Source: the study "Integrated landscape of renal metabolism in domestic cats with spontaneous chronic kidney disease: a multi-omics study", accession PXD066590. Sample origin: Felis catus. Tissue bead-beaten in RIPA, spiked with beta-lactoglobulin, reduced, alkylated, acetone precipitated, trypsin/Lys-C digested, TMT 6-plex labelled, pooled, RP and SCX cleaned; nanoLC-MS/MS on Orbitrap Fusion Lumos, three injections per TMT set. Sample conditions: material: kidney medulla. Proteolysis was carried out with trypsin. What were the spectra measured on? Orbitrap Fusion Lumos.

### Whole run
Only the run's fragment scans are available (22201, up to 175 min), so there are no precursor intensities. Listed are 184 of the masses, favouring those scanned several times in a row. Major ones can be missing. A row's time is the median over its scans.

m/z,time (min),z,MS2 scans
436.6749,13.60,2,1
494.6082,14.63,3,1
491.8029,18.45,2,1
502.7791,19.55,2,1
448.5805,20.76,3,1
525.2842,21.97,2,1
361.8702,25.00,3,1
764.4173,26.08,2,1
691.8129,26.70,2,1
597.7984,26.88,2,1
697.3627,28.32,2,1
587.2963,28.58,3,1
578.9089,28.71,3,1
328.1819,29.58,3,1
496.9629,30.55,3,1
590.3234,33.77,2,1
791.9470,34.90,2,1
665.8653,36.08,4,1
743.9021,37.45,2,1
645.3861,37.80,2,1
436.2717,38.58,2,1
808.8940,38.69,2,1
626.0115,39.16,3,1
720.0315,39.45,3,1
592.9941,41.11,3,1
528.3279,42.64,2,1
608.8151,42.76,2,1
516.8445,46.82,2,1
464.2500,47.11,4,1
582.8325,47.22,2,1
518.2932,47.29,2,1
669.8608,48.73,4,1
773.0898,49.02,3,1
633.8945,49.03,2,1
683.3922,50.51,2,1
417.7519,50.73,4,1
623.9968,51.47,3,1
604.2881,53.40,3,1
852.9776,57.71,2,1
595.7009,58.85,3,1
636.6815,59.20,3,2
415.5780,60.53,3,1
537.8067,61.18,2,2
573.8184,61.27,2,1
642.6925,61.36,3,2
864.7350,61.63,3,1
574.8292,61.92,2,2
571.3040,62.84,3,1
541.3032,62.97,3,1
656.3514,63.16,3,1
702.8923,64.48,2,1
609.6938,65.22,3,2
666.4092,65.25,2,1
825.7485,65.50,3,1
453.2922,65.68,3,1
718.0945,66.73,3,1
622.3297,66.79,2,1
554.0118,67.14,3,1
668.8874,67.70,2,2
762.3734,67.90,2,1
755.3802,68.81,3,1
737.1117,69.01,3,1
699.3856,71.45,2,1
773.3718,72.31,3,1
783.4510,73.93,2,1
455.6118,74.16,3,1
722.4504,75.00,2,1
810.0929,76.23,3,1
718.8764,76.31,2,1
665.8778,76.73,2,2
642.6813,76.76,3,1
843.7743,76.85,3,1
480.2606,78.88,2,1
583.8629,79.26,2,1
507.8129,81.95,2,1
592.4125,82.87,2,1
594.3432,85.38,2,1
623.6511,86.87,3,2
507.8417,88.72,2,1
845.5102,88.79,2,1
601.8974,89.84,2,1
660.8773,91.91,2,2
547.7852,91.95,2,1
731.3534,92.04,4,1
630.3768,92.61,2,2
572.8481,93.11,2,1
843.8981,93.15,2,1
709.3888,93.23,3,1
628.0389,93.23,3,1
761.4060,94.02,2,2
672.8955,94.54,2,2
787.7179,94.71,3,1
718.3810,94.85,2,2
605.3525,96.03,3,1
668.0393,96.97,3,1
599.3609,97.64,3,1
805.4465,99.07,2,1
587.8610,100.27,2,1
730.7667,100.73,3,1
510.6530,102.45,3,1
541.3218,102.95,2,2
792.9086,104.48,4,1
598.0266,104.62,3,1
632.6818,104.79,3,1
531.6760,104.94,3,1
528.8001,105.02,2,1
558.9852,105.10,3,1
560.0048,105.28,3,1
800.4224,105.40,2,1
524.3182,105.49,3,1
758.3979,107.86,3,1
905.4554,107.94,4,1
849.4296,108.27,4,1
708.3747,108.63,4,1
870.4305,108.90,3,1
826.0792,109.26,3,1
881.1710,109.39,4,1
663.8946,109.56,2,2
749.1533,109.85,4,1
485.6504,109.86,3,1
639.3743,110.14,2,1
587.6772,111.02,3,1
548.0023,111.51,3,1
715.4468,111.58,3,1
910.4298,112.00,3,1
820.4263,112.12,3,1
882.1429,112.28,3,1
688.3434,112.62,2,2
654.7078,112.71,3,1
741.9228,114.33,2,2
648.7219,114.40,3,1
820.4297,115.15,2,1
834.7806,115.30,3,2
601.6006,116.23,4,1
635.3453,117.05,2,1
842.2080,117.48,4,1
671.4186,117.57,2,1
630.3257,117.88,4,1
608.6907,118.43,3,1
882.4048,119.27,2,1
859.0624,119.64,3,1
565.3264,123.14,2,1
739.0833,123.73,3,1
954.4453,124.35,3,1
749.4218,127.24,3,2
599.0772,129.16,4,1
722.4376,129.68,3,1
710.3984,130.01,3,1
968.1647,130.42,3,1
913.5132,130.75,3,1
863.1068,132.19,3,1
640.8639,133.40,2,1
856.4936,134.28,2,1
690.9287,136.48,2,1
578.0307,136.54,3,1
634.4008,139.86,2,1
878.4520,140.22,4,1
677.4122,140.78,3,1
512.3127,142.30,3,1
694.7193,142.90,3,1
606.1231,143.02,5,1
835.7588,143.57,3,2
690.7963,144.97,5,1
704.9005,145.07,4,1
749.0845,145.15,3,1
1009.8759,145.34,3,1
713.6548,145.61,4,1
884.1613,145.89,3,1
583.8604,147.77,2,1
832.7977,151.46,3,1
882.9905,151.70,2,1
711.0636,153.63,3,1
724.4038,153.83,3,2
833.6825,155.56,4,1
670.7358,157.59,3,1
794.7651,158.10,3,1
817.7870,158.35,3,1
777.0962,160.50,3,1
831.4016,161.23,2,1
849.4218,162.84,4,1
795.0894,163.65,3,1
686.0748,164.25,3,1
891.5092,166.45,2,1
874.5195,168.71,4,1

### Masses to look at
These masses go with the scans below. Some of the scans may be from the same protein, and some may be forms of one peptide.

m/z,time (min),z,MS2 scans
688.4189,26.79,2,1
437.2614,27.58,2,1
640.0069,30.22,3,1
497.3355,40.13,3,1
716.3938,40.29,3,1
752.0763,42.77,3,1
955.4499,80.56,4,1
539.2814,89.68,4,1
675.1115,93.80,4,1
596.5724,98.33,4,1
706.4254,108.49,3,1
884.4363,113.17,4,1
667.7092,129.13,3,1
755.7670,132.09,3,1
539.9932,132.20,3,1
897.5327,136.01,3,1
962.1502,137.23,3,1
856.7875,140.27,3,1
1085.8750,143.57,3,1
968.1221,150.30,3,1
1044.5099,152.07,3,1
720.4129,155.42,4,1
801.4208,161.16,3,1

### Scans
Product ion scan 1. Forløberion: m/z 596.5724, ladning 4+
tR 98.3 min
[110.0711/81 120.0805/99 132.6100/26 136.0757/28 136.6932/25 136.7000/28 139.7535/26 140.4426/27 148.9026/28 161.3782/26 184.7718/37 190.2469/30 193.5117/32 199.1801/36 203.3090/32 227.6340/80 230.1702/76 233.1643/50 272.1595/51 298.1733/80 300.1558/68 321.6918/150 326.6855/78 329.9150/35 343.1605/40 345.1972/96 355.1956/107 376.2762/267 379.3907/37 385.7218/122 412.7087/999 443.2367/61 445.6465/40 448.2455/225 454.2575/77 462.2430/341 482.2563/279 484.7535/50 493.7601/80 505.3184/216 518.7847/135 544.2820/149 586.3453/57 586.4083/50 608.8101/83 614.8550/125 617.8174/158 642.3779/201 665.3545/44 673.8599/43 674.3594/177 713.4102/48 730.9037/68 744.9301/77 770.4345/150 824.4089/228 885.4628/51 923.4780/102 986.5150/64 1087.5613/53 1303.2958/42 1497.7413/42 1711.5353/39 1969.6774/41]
Assigned peaks:
110.0711 → imm H
120.0805 → imm F
230.1702 → whole tag
298.1733 → b3^2
321.6918 → y3^2
326.6855 → b4^2
343.1605 → internal LGGD
345.1972 → b1
355.1956 → b5^2
376.2762 → y1
385.7218 → y5^2
412.7087 → b6^2
443.2367 → y6^2
454.2575 → a2
462.2430 → b7^2
482.2563 → b2
484.7535 → y7-18^2
493.7601 → y7^2
505.3184 → y2
518.7847 → b8^2
544.2820 → y8^2
608.8101 → y9-18^2
617.8174 → y9^2
642.3779 → y3
665.3545 → y10-18^2
674.3594 → y10^2
713.4102 → y4
730.9037 → y11^2
770.4345 → y5
824.4089 → b6
885.4628 → y6
923.4780 → b7
986.5150 → y7
1087.5613 → y8
Top candidate: (tmt)-DHLGGDVLLFTTDGAHEK(tmt) (confident, 99%)

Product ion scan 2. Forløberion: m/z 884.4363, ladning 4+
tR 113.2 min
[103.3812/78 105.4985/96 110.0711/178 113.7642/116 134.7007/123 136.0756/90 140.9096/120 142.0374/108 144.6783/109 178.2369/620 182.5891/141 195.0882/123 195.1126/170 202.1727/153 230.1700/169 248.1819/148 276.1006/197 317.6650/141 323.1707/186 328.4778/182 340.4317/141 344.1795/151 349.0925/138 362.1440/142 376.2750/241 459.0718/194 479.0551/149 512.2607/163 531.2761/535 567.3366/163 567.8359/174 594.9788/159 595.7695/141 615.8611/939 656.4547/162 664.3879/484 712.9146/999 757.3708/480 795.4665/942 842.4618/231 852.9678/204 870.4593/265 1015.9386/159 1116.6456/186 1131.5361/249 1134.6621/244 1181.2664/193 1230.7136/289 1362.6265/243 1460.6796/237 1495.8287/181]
Assigned peaks:
110.0711 → imm H
195.1126 → internal PP
230.1700 → whole tag
276.1006 → internal QM(ox)
323.1707 → internal PPQ
344.1795 → internal ELT
376.2750 → y1
531.2761 → b2
567.3366 → y8^2
567.8359 → y8^2 M+1
615.8611 → y9^2
664.3879 → y10^2
712.9146 → y11^2
757.3708 → b4
795.4665 → y5
842.4618 → a5
870.4593 → b5
1116.6456 → y8-17
1131.5361 → b7
1230.7136 → y9
1460.6796 → b10
Top candidate: (tmt)-WDPELTC(cam)TEVQM(ox)QSC(cam)PPPPQIPNAHK(tmt) (probable, 90%)

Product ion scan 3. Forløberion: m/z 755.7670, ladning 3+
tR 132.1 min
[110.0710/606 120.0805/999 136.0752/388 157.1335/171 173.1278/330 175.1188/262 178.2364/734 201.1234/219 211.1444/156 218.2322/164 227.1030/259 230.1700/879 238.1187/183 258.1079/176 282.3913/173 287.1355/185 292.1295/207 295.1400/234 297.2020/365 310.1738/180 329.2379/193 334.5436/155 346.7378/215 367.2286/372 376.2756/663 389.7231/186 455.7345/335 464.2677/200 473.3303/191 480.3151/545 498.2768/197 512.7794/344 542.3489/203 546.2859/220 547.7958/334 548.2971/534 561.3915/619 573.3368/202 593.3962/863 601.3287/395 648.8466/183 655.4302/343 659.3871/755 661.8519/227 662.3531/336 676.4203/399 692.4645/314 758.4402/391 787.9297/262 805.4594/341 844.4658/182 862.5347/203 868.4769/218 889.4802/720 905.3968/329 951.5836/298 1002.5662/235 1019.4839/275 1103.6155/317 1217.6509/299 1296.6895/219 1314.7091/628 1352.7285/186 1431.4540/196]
Assigned peaks:
110.0710 → imm H
175.1188 → y1
230.1700 → whole tag
287.1355 → y2-17
297.2020 → b3^2
346.7378 → b4^2
367.2286 → b1
480.3151 → b2
546.2859 → y4
593.3962 → b3
648.8466 → y11-18^2
692.4645 → b4
758.4402 → y6
862.5347 → b6-18
889.4802 → y7
951.5836 → b7
1002.5662 → y8
1103.6155 → y9
1217.6509 → y10
1296.6895 → y11-18
1314.7091 → y11
Top candidate: (tmt)-HILVTSAPNTIMVLELER (confident, 99%)

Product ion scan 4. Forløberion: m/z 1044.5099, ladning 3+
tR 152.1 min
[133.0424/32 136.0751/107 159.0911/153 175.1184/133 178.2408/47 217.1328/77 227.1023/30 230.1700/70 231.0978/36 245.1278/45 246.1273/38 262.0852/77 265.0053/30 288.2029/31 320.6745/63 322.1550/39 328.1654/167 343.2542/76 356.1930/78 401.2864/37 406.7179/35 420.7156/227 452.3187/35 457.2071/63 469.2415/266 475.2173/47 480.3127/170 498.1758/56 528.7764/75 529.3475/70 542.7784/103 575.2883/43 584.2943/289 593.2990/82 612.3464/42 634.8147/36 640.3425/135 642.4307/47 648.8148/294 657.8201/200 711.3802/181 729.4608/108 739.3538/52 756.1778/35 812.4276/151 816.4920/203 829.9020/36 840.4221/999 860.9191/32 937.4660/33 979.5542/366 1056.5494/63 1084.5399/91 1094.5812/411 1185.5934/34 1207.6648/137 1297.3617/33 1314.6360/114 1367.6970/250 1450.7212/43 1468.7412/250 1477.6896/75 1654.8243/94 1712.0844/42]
Assigned peaks:
133.0424 → imm C(cam)
136.0751 → imm Y
159.0911 → imm W
175.1184 → y1
217.1328 → internal PF-28
227.1023 → internal EP
230.1700 → whole tag
231.0978 → internal TE
245.1278 → internal PF
262.0852 → internal TC(cam)
288.2029 → y2
320.6745 → b3^2
343.2542 → b1
356.1930 → b4^2
401.2864 → y3
420.7156 → b5^2
452.3187 → a2
469.2415 → b6^2
475.2173 → internal EPFT
480.3127 → b2
498.1758 → internal HC(cam)AE
529.3475 → y4
542.7784 → b7^2
584.2943 → b8-18^2
593.2990 → b8^2
612.3464 → a3
640.3425 → b3
642.4307 → y5
648.8148 → b9-18^2
657.8201 → b9^2
711.3802 → b4
729.4608 → y6
739.3538 → b10^2
812.4276 → a5
816.4920 → y7
840.4221 → b5
937.4660 → b6
979.5542 → y8
1056.5494 → a7
1084.5399 → b7
1094.5812 → y9
1185.5934 → b8
1207.6648 → y10
1314.6360 → b9
1367.6970 → y11
1450.7212 → y12-18
1468.7412 → y12
1477.6896 → b10
1654.8243 → y13
Top candidate: (tmt)-LHC(cam)AEPFTEYWTC(cam)IDYSSLQLLR (confident, 99%)

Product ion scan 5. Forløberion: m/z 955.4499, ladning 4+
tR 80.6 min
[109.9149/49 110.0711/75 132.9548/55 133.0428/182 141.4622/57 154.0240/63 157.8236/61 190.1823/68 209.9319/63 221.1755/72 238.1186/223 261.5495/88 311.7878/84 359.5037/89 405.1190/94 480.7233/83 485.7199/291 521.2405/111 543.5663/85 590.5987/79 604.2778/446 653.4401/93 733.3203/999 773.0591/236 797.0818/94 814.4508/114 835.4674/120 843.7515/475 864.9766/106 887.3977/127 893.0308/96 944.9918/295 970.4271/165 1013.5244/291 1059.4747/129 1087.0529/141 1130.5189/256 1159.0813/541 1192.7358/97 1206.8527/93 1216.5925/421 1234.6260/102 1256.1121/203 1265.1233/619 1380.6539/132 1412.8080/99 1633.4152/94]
Assigned peaks:
110.0711 → imm H
133.0428 → imm C(cam)
604.2778 → b4
733.3203 → b5
773.0591 → y18^3
814.4508 → y12^2
835.4674 → y7
843.7515 → y20^3
864.9766 → y13^2
887.3977 → b7
944.9918 → y14^2
970.4271 → b8-18
1013.5244 → y15^2
1059.4747 → b9
1087.0529 → y16^2
1130.5189 → b10
1159.0813 → y18^2
1192.7358 → y8
1216.5925 → y19^2
1256.1121 → y20-18^2
1265.1233 → y20^2
1380.6539 → y22^2
1412.8080 → y10
Top candidate: (tmt)-DGSDEPGTAAC(cam)PN(deam)GSFHC(cam)TNTGYK(tmt)PLYISSR (confident, 98%)

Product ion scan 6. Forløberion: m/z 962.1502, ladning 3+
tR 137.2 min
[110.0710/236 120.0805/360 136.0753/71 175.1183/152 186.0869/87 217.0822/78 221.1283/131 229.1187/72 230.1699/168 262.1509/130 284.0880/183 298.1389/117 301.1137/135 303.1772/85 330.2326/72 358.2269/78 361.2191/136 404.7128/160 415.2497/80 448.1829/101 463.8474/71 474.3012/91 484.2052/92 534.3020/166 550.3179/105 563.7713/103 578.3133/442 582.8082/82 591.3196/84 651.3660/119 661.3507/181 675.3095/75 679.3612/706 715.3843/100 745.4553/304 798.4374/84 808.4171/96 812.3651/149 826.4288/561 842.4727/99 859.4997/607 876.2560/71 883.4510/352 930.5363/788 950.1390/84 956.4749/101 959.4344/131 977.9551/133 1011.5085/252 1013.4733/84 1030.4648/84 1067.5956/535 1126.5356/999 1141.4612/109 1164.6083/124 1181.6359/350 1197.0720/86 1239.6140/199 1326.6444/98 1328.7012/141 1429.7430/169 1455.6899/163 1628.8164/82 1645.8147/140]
Assigned peaks:
110.0710 → imm H
120.0805 → imm F
136.0753 → imm Y
175.1183 → y1
186.0869 → internal GQ
217.0822 → internal SE
229.1187 → internal DI
230.1699 → whole tag
262.1509 → y2
301.1137 → internal GQD
330.2326 → a2
358.2269 → b2
361.2191 → y3
415.2497 → b3
448.1829 → internal FGQD
474.3012 → y4
534.3020 → y10^2
550.3179 → a4
578.3133 → b4
582.8082 → y11-17^2
591.3196 → y11^2
651.3660 → a5
661.3507 → b5-18
679.3612 → b5
715.3843 → y13^2
745.4553 → y7
798.4374 → a6
808.4171 → b6-18
826.4288 → b6
842.4727 → y8-17
859.4997 → y8
883.4510 → b7
930.5363 → y9
956.4749 → prec-17^3
977.9551 → b16^2
1011.5085 → b8
1013.4733 → b17^2
1067.5956 → y10
1126.5356 → b9
1164.6083 → y11-17
1181.6359 → y11
1197.0720 → b21-18^2
1239.6140 → b10
1326.6444 → b11
1328.7012 → y12
1429.7430 → y13
1455.6899 → b12
1628.8164 → y15-17
1645.8147 → y15
Top candidate: (tmt)-GAGYTFGQDISETFNHANGLTLVSR (confident, 99%)

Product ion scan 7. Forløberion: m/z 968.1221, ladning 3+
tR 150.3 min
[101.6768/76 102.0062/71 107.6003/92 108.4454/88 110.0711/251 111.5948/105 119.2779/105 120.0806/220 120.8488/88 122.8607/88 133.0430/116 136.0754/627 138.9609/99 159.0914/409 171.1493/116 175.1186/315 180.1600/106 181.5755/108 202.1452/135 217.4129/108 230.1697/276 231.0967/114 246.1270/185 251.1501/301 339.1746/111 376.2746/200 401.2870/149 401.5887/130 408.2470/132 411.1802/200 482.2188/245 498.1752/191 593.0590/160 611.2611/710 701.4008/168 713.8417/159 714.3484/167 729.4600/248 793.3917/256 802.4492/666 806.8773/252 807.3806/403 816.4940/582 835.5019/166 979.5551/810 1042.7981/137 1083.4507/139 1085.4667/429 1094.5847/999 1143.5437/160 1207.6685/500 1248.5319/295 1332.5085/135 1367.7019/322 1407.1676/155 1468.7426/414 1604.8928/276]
Compared with scan 4, this peptide measures about 229.16 Da lighter. The peaks in common include that scan's y3, y6, y7, y8, y9, y10, y11 and y12. Shifted by that mass: that scan's b2 to 251.1501, b3 to 411.1802, b4 to 482.2188, b5 to 611.2611, b9 to 1085.4667.
Assigned peaks:
110.0711 → imm H
120.0806 → imm F
133.0430 → imm C(cam)
136.0754 → imm Y
159.0914 → imm W
175.1186 → y1
231.0967 → internal TE
251.1501 → b2
401.2870 → y3
411.1802 → b3
482.2188 → b4
498.1752 → internal HC(cam)AE
611.2611 → b5
729.4600 → y6
816.4940 → y7
979.5551 → y8
1085.4667 → b9
1094.5847 → y9
1207.6685 → y10
1248.5319 → b10
1367.7019 → y11
1468.7426 → y12
Top candidate: LHC(cam)AEPFTEYWTC(cam)IDYSSLQLLR (confident, 99%)

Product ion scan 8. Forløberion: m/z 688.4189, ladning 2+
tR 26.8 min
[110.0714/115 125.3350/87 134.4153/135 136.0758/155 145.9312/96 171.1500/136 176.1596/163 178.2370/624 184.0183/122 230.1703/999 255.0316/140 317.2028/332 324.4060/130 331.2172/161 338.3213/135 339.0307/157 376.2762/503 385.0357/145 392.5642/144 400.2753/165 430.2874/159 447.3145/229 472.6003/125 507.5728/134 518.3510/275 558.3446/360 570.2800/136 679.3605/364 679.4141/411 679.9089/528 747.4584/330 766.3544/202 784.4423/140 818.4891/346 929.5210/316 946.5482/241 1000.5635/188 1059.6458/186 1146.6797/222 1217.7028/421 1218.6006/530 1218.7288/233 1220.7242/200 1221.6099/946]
Assigned peaks:
230.1703 → whole tag
317.2028 → b1
376.2762 → y1
430.2874 → b2
447.3145 → y2
518.3510 → y3
558.3446 → b3
679.4141 → prec-18^2
679.9089 → prec-17^2
747.4584 → y5
818.4891 → y6
929.5210 → b7
946.5482 → y7
1000.5635 → b8
1059.6458 → y8
Top candidate: (tmt)-SLQATQAAK(tmt) (confident, 99%)

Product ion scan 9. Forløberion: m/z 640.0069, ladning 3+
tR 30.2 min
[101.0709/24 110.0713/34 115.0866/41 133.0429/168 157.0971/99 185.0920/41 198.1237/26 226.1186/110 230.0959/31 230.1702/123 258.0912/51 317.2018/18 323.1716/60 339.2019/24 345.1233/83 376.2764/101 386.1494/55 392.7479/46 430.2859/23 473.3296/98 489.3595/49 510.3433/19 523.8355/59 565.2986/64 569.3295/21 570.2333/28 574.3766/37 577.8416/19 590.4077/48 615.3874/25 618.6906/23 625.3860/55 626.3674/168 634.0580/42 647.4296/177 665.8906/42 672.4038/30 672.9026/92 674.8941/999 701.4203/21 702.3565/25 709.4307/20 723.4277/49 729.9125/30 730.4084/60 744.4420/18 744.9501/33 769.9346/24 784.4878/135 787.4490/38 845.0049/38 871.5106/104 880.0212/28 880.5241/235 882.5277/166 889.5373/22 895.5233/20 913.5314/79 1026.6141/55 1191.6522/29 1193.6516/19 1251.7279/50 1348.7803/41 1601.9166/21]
Assigned peaks:
101.0709 → imm Q
110.0713 → imm H
133.0429 → imm C(cam)
157.0971 → a2
185.0920 → b2
198.1237 → internal PQ-28
226.1186 → internal PQ
230.0959 → internal PC(cam)-28
230.1702 → whole tag
258.0912 → internal PC(cam)
323.1716 → internal PQP
339.2019 → internal PQI
345.1233 → b3
376.2764 → y1
386.1494 → internal C(cam)PQ
392.7479 → y5^2
489.3595 → y2
565.2986 → internal PPQIE
569.3295 → y8-17^2
570.2333 → b5
577.8416 → y8^2
590.4077 → y3
626.3674 → y9^2
647.4296 → y4
665.8906 → y10-18^2
674.8941 → y10^2
702.3565 → internal PPQIEH
729.9125 → y11-18^2
730.4084 → y11-17^2
784.4878 → y5
787.4490 → y12^2
895.5233 → y6-18
913.5314 → y6
1026.6141 → y7
1251.7279 → y9
1348.7803 → y10
Top candidate: SPC(cam)PQPPQIEHGTIK(tmt) (confident, 99%)

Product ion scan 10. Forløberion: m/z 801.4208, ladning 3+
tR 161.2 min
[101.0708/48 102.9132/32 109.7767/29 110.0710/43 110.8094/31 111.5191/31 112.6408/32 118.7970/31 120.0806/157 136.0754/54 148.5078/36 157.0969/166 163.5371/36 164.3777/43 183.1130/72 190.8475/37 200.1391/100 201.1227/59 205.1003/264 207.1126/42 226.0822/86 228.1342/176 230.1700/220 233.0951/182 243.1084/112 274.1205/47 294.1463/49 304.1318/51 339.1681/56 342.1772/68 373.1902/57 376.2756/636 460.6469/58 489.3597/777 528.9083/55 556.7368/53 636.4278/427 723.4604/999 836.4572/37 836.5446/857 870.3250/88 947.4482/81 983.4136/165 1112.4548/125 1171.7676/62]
Assigned peaks:
101.0708 → imm Q
120.0806 → imm F
136.0754 → imm Y
183.1130 → internal LS-18
200.1391 → internal NL-28
201.1227 → internal LS
205.1003 → a2
228.1342 → internal NL
230.1700 → whole tag
233.0951 → b2
243.1084 → internal QN
304.1318 → b3
342.1772 → internal VQN
376.2756 → y1
489.3597 → y2
636.4278 → y3
723.4604 → y4
836.5446 → y5
870.3250 → b8
983.4136 → b9
1112.4548 → b10
Top candidate: TMADSSYNLEVQNILSFLK(tmt) (confident, 99%)

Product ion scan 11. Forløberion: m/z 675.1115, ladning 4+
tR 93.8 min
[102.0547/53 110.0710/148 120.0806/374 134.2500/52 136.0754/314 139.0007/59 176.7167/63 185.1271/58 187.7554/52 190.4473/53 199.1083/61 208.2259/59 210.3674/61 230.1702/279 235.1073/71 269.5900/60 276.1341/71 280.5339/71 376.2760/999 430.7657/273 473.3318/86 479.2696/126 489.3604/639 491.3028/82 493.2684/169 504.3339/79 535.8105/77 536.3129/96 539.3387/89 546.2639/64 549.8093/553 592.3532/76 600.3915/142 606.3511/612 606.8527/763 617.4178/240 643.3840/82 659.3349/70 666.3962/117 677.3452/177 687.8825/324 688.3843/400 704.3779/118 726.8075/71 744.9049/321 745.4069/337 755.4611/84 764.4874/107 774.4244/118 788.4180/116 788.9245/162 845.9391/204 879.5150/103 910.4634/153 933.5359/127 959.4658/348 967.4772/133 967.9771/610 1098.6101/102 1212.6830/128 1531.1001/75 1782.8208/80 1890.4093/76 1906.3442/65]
Assigned peaks:
102.0547 → imm E
120.0806 → imm F
136.0754 → imm Y
185.1271 → internal AI
230.1702 → whole tag
276.1341 → internal FQ
376.2760 → y1
489.3604 → y2
493.2684 → b7^2
549.8093 → b8^2
600.3915 → y3-17
606.3511 → b9^2
606.8527 → b9^2 M+1
617.4178 → y3
687.8825 → b10^2
688.3843 → b10^2 M+1
744.9049 → b11^2
745.4069 → b11^2 M+1
764.4874 → y4
788.4180 → b12^2
788.9245 → b12^2 M+1
879.5150 → y5
967.4772 → b15^2
1098.6101 → b8
Top candidate: (tmt)-TSRPENAIIYNSNEDFQIK(tmt) (confident, 99%)

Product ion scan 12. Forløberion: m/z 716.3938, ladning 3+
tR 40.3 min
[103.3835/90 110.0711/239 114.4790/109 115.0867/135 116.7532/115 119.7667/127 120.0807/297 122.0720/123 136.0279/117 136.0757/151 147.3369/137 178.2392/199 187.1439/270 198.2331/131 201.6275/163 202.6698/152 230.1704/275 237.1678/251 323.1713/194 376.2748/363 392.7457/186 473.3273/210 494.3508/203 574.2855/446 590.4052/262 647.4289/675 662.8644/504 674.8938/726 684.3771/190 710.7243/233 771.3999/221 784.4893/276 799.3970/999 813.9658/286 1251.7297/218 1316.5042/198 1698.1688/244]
Compared with scan 9, this peptide measures about 229.16 Da heavier. Shared peaks include scan 9's y1, y3, y4, y5, y5^2, y9 and y10^2. Moved by the same mass: that scan's b3 to 574.2855, b5 to 799.3970.
Assigned peaks:
110.0711 → imm H
230.1704 → whole tag
323.1713 → internal PQP
376.2748 → y1
392.7457 → y5^2
574.2855 → b3
590.4052 → y3
647.4289 → y4
674.8938 → y10^2
710.7243 → prec-17^3
771.3999 → a5
784.4893 → y5
799.3970 → b5
1251.7297 → y9
Top candidate: (tmt)-SPC(cam)PQPPQIEHGTIK(tmt) (confident, 99%)

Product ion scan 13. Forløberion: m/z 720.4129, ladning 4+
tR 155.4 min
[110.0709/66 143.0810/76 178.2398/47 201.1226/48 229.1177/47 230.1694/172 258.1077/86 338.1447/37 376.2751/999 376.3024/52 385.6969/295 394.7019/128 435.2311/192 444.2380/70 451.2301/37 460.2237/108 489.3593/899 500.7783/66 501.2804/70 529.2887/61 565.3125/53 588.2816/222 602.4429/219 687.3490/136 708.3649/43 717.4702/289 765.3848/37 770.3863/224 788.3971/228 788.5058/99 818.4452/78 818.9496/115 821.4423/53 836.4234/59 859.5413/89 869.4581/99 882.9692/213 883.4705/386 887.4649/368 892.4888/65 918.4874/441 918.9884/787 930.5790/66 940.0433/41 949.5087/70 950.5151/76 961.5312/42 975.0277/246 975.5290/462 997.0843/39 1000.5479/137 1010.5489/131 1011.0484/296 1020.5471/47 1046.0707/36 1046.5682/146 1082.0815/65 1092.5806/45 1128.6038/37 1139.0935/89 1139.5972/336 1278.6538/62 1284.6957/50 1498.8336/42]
Assigned peaks:
110.0709 → imm H
143.0810 → internal AA
201.1226 → internal VT
229.1177 → internal DL
230.1694 → whole tag
258.1077 → internal AAD
338.1447 → internal HEA
376.2751 → y1
451.2301 → internal LHEA
460.2237 → b2
489.3593 → y2
588.2816 → b3
602.4429 → y3
687.3490 → b4
717.4702 → y4
770.3863 → b5-18
788.3971 → b5
788.5058 → y5
818.4452 → b14^2
818.9496 → b14^2 M+1
859.5413 → y6
869.4581 → b6-18
882.9692 → b15^2
883.4705 → b15^2 M+1
887.4649 → b6
918.4874 → b16^2
918.9884 → b16^2 M+1
930.5790 → y7
940.0433 → y17^2
975.0277 → b17^2
975.5290 → b17^2 M+1
1000.5479 → b7
1010.5489 → b18^2
1011.0484 → b18^2 M+1
1046.0707 → b19^2
1128.6038 → b9
1139.0935 → b21^2
1284.6957 → b11
1498.8336 → b13
Top candidate: (tmt)-DDQVTVIGAGVTLHEALAAADLLK(tmt) (confident, 99%)

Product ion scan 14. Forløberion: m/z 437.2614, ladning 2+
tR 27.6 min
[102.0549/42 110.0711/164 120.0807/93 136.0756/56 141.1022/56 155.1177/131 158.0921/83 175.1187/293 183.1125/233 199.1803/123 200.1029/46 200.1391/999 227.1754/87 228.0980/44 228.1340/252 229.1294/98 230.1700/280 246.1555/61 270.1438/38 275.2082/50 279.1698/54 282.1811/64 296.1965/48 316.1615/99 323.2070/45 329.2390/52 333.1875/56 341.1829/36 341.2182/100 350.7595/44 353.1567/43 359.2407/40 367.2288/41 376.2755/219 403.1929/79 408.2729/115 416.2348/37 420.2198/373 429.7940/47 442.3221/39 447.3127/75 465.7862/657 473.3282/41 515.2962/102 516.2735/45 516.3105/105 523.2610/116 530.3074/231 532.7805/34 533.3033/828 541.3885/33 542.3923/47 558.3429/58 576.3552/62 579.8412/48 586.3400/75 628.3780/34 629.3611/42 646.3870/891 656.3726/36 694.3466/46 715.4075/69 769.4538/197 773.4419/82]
Assigned peaks:
158.0921 → y1-17
175.1187 → y1
199.1803 → internal LI-28
200.1391 → a2
227.1754 → internal LI
228.1340 → b2
229.1294 → y2-17
246.1555 → y2
316.1615 → y3-17
323.2070 → b3-18
333.1875 → y3
341.2182 → b3
403.1929 → y4-17
420.2198 → y4
515.2962 → y5-18
516.2735 → y5-17
533.3033 → y5
629.3611 → y6-17
646.3870 → y6
Top candidate: NLILSSAR (confident, 99%)

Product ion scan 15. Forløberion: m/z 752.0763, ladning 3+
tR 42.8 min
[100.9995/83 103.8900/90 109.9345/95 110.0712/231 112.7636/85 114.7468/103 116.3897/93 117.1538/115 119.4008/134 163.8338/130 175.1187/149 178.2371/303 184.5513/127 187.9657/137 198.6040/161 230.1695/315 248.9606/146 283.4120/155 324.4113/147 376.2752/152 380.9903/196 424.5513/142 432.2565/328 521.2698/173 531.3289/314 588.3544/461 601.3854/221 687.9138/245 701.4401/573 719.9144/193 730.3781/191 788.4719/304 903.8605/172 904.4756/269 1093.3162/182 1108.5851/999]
Assigned peaks:
110.0712 → imm H
175.1187 → y1
230.1695 → whole tag
432.2565 → y4
531.3289 → b3
588.3544 → b4
701.4401 → b5
788.4719 → b6
1108.5851 → y10
Top candidate: (tmt)-TLSGLSQTQPSQQHVGLSR at M+1 (probable, 90%)

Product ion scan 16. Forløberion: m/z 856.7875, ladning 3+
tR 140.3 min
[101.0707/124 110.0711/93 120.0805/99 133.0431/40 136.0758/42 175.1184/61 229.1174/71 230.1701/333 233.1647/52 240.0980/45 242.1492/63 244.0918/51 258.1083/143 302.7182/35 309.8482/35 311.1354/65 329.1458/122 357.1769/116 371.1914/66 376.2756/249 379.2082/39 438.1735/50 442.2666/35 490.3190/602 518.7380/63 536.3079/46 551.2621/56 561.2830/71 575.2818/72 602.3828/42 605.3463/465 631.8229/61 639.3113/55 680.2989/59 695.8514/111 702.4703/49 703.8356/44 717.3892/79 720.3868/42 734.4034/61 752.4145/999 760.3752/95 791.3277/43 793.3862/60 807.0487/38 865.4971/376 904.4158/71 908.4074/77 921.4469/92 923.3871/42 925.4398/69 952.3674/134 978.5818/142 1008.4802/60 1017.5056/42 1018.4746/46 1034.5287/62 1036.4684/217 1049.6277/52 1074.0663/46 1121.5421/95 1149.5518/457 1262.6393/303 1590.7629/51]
Assigned peaks:
101.0707 → imm Q
110.0711 → imm H
120.0805 → imm F
229.1174 → b2
230.1701 → whole tag
240.0980 → internal QE-18
242.1492 → internal QL
244.0918 → internal DQ
258.1083 → internal QE
311.1354 → internal QEA-18
329.1458 → internal QEA
357.1769 → b3
371.1914 → internal QLE
376.2756 → y1
379.2082 → internal HQL
438.1735 → internal GDHQ
490.3190 → y2
518.7380 → b9^2
575.2818 → b10^2
605.3463 → y3
631.8229 → b11^2
695.8514 → b12^2
734.4034 → y4-18
752.4145 → y4
760.3752 → b13^2
865.4971 → y5
908.4074 → b8
978.5818 → y6
1008.4802 → a9
1036.4684 → b9
1049.6277 → y7
1149.5518 → b10
1262.6393 → b11
1590.7629 → b14
Top candidate: IDQLEGDHQLIQEALIFDNK(tmt) (confident, 99%)

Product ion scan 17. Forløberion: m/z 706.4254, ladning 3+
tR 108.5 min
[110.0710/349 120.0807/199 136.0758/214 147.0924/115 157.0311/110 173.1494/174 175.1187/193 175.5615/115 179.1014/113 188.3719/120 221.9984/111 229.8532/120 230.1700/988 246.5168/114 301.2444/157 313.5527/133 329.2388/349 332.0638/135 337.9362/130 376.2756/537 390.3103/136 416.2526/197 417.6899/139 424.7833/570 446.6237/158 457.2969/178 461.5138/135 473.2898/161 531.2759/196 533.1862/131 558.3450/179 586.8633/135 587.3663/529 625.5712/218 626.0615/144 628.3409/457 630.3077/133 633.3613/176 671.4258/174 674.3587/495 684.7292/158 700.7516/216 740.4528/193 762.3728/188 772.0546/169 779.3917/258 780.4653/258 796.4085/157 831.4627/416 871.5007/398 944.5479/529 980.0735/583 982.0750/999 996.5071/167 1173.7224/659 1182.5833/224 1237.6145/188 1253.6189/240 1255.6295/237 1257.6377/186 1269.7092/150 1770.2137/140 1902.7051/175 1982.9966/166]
Assigned peaks:
230.1700 → whole tag
301.2444 → a1
329.2388 → b1
376.2756 → y1
424.7833 → y3^2
457.2969 → b2
473.2898 → y2-18
558.3450 → b3
587.3663 → y6^2
671.4258 → b4
700.7516 → prec-17^3
780.4653 → y9^2
831.4627 → b5
871.5007 → b11^2
944.5479 → b6
1173.7224 → y6
1269.7092 → b9
Top candidate: (tmt)-VQTLC(cam)LPLDK(tmt)DK(tmt) (confident, 99%)

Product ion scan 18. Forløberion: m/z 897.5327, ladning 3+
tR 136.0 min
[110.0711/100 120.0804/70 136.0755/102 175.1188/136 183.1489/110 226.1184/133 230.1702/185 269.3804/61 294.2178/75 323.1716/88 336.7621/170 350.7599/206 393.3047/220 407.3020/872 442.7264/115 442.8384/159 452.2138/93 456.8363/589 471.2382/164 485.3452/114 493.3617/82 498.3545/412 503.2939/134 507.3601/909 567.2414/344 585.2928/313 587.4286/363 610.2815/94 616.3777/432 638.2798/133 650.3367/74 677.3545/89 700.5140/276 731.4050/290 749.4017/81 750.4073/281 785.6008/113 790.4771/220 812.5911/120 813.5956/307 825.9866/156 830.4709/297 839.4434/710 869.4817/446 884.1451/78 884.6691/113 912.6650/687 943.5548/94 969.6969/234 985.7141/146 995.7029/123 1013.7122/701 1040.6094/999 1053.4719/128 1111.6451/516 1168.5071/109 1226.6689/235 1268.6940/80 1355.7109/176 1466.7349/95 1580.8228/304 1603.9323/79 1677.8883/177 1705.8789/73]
Assigned peaks:
175.1188 → y1
226.1184 → internal PQ
230.1702 → whole tag
294.2178 → b1^2
323.1716 → internal PPQ
350.7599 → b2^2
407.3020 → b3^2
452.2138 → internal PPQE
456.8363 → b4^2
498.3545 → b5-18^2
503.2939 → y4
507.3601 → b5^2
567.2414 → internal PPQED
587.4286 → b1
616.3777 → y5
638.2798 → internal PPQEDA
700.5140 → b2
731.4050 → y6
785.6008 → a3
790.4771 → b10^2
813.5956 → b3
830.4709 → y7
839.4434 → y15^2
884.6691 → a4
912.6650 → b4
943.5548 → y8
985.7141 → a5
995.7029 → b5-18
1013.7122 → b5
1040.6094 → y9
1111.6451 → y10
1226.6689 → y11
1355.7109 → y12
1580.8228 → y14
1677.8883 → y15
Top candidate: (tmt)-K(tmt)ILVTPPQEDAPLVDITNIR (confident, 99%)

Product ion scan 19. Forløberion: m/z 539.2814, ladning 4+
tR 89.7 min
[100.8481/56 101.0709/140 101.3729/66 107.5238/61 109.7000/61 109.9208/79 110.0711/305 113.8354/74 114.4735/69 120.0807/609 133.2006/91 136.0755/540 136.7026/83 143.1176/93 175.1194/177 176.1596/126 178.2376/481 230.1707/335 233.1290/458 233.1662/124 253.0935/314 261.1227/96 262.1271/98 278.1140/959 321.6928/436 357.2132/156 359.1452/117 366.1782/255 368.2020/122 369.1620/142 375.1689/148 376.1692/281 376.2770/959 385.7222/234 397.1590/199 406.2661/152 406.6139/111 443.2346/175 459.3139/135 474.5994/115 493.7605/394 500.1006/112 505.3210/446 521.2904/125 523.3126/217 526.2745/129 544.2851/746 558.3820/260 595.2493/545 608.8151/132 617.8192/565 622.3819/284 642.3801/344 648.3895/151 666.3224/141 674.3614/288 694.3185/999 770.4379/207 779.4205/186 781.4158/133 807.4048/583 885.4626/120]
Compared with scan 1, this peptide measures about 229.16 Da lighter. Recurring here: scan 1's y5, y5^2, y6, y6^2, y7^2, y8^2, y9^2 and y10^2. Moved by the same mass: that scan's b2 to 253.0935, b6 to 595.2493, b7 to 694.3185.
Assigned peaks:
110.0711 → imm H
120.0807 → imm F
230.1707 → whole tag
253.0935 → b2
321.6928 → y3^2
357.2132 → y4^2
366.1782 → b3
376.2770 → y1
385.7222 → y5^2
443.2346 → y6^2
493.7605 → y7^2
505.3210 → y2
544.2851 → y8^2
595.2493 → b6
608.8151 → y9-18^2
617.8192 → y9^2
642.3801 → y3
666.3224 → a7
674.3614 → y10^2
694.3185 → b7
770.4379 → y5
807.4048 → b8
885.4626 → y6
Top candidate: DHLGGDVLLFTTDGAHEK(tmt) (confident, 99%)

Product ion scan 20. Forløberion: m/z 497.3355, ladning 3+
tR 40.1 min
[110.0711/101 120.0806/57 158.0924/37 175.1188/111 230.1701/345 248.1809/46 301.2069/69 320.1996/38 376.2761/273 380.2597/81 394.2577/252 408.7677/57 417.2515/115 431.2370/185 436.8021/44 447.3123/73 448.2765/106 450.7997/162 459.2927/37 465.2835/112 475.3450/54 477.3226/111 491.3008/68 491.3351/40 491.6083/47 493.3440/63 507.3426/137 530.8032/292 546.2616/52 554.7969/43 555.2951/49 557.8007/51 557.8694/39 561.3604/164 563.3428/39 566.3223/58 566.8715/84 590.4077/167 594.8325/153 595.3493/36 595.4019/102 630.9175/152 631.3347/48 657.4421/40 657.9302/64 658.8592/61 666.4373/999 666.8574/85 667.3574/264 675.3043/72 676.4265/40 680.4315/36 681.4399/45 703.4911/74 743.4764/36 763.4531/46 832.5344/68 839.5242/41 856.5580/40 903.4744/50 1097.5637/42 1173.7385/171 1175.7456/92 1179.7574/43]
Assigned peaks:
230.1701 → whole tag
301.2069 → b1
376.2761 → y1
394.2577 → b3^2
450.7997 → b4^2
477.3226 → y2
491.3351 → prec-18^3
507.3426 → b5^2
557.8694 → b6^2
590.4077 → y3
595.4019 → y6^2
703.4911 → y4
832.5344 → y5
Top candidate: (tmt)-AK(tmt)EILTK(tmt) (confident, 99%)

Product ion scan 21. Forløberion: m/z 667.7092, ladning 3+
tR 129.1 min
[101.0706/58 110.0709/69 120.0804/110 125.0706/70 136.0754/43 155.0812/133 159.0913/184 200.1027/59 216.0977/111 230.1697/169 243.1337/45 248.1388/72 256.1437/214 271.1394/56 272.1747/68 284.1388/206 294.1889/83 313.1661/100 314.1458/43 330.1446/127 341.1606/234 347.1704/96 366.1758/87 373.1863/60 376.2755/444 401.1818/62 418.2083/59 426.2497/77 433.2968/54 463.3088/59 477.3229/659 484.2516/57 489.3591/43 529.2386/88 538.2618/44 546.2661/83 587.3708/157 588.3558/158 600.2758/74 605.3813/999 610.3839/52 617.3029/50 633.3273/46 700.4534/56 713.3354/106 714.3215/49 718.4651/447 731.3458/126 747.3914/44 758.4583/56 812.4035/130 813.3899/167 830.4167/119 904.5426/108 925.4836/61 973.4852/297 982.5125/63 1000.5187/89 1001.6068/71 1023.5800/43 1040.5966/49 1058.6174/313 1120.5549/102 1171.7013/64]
Assigned peaks:
101.0706 → a1
120.0804 → imm F
155.0812 → internal GP
159.0913 → imm W
200.1027 → internal AQ
230.1697 → whole tag
248.1388 → a2
256.1437 → internal PW-28
271.1394 → internal AAQ
284.1388 → internal PW
294.1889 → y3-18^2
314.1458 → internal QAN
330.1446 → b3-17
341.1606 → internal GPW
347.1704 → b3
376.2755 → y1
401.1818 → b4-17
418.2083 → b4
477.3229 → y2
529.2386 → b5-17
546.2661 → b5
587.3708 → y3-18
588.3558 → y3-17
600.2758 → b6-17
605.3813 → y3
617.3029 → b6
700.4534 → y4-18
713.3354 → b7-18
714.3215 → b7-17
718.4651 → y4
731.3458 → b7
812.4035 → b8-18
813.3899 → b8-17
830.4167 → b8
904.5426 → y5
925.4836 → b9-18
982.5125 → b10-18
1000.5187 → b10
1058.6174 → y7
1171.7013 → y8
Top candidate: QFAAQANVIGPWIQTK(tmt) (confident, 99%)

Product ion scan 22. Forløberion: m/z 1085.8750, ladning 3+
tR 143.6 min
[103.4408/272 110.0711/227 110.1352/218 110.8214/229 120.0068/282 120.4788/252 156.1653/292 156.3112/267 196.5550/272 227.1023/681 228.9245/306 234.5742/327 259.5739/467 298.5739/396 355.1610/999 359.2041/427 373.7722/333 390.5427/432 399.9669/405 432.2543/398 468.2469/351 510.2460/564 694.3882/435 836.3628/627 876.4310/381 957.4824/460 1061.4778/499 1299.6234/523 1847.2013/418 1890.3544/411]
Assigned peaks:
110.0711 → imm H
355.1610 → internal PEQ
359.2041 → y3
510.2460 → b4
836.3628 → b7
957.4824 → y8
1061.4778 → b9
1299.6234 → y11
Top candidate: MQHLNPDPQLIPEQITTDINPEC(cam)LVSPR (possible, 60%)

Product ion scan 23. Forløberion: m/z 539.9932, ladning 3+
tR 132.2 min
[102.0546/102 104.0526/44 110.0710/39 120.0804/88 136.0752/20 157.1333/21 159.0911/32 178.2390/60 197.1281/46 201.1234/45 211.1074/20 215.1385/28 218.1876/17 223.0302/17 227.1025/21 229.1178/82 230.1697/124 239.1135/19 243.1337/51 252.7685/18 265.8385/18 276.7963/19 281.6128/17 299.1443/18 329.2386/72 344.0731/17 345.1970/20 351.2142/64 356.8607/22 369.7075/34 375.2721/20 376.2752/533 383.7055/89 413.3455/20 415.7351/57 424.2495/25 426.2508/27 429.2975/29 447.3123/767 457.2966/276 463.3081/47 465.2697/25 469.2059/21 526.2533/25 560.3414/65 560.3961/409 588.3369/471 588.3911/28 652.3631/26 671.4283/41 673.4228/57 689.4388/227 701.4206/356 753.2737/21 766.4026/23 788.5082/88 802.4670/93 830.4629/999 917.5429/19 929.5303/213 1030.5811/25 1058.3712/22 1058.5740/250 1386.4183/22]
Assigned peaks:
102.0546 → imm E
104.0526 → imm M
201.1234 → internal EV-28
211.1074 → internal EV-18
215.1385 → internal LE-28
229.1178 → internal EV
230.1697 → whole tag
243.1337 → internal LE
329.2386 → b1
376.2752 → y1
429.2975 → a2
447.3123 → y2
457.2966 → b2
560.3414 → a3
560.3961 → y3
588.3369 → b3
671.4283 → y4-18
673.4228 → a4
689.4388 → y4
701.4206 → b4
788.5082 → y5
802.4670 → a5
830.4629 → b5
917.5429 → y6
929.5303 → b6
1030.5811 → a7
1058.5740 → b7
Top candidate: (tmt)-VQMLEVELAK(tmt) (confident, 99%)

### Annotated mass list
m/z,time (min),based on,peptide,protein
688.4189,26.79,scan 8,(tmt)-SLQATQAAK(tmt),PLVAP
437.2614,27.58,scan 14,NLILSSAR,TKT
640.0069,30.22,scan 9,SPC(cam)PQPPQIEHGTIK(tmt),CFH
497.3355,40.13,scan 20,(tmt)-AK(tmt)EILTK(tmt),PPP2CA
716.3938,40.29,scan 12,(tmt)-SPC(cam)PQPPQIEHGTIK(tmt),CFH
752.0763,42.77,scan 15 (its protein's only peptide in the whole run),(tmt)-TLSGLSQTQPSQQHVGLSR at M+1,LTBP2 (rests on one peptide)
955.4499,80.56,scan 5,(tmt)-DGSDEPGTAAC(cam)PN(deam)GSFHC(cam)TNTGYK(tmt)PLYISSR,PRKCSH
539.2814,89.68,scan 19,DHLGGDVLLFTTDGAHEK(tmt),GLB1
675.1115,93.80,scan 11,(tmt)-TSRPENAIIYNSNEDFQIK(tmt),TKT
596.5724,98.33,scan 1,(tmt)-DHLGGDVLLFTTDGAHEK(tmt),GLB1
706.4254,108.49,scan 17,(tmt)-VQTLC(cam)LPLDK(tmt)DK(tmt),PLVAP
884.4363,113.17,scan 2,(tmt)-WDPELTC(cam)TEVQM(ox)QSC(cam)PPPPQIPNAHK(tmt),CFH
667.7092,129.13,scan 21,QFAAQANVIGPWIQTK(tmt),ACTN1
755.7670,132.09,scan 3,(tmt)-HILVTSAPNTIMVLELER,GLB1
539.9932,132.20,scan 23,(tmt)-VQMLEVELAK(tmt),PLVAP
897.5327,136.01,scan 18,(tmt)-K(tmt)ILVTPPQEDAPLVDITNIR,TKT
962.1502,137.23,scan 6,(tmt)-GAGYTFGQDISETFNHANGLTLVSR,PPP2CA
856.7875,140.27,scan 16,IDQLEGDHQLIQEALIFDNK(tmt),ACTN1
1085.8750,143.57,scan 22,MQHLNPDPQLIPEQITTDINPEC(cam)LVSPR (uncertain),"FERMT2, if the peptide is right"
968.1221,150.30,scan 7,LHC(cam)AEPFTEYWTC(cam)IDYSSLQLLR,NDUFA8
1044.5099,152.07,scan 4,(tmt)-LHC(cam)AEPFTEYWTC(cam)IDYSSLQLLR,NDUFA8
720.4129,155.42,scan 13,(tmt)-DDQVTVIGAGVTLHEALAAADLLK(tmt),TKT
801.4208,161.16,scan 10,TMADSSYNLEVQNILSFLK(tmt),FERMT2

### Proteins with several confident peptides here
- Scans 1, 3 and 19: 2 peptides of Beta-galactosidase (GLB1, O19015). These scans cover residues 210-227 and 608-625 of its 669 residues.
- Scans 2, 9 and 12: 2 peptides of Sushi domain-containing protein (CFH, A0ABI7ZF47). These scans cover residues 796-821 and 867-881 of its 1181 residues.
- Scans 6 and 20: 2 peptides of Serine/threonine-protein phosphatase (PPP2CA, A0ABI7Y092). These scans cover residues 35-41 and 215-239 of its 309 residues.
- Scans 8, 17 and 23: 3 peptides of Plasmalemma vesicle associated protein (PLVAP, A0ABI8A7S7). These scans cover residues 164-173, 220-231 and 313-321 of its 481 residues.
- Scans 11, 13, 14 and 18: 4 peptides of Transketolase (TKT, A0ABI7YVR3). These scans cover residues 346-365, 535-553, 563-586 and 606-613 of its 686 residues.
- Scans 16 and 21: 2 peptides of Actinin alpha 1 (ACTN1, A0ABI8ADT8). These scans cover residues 643-658 and 694-713 of its 923 residues.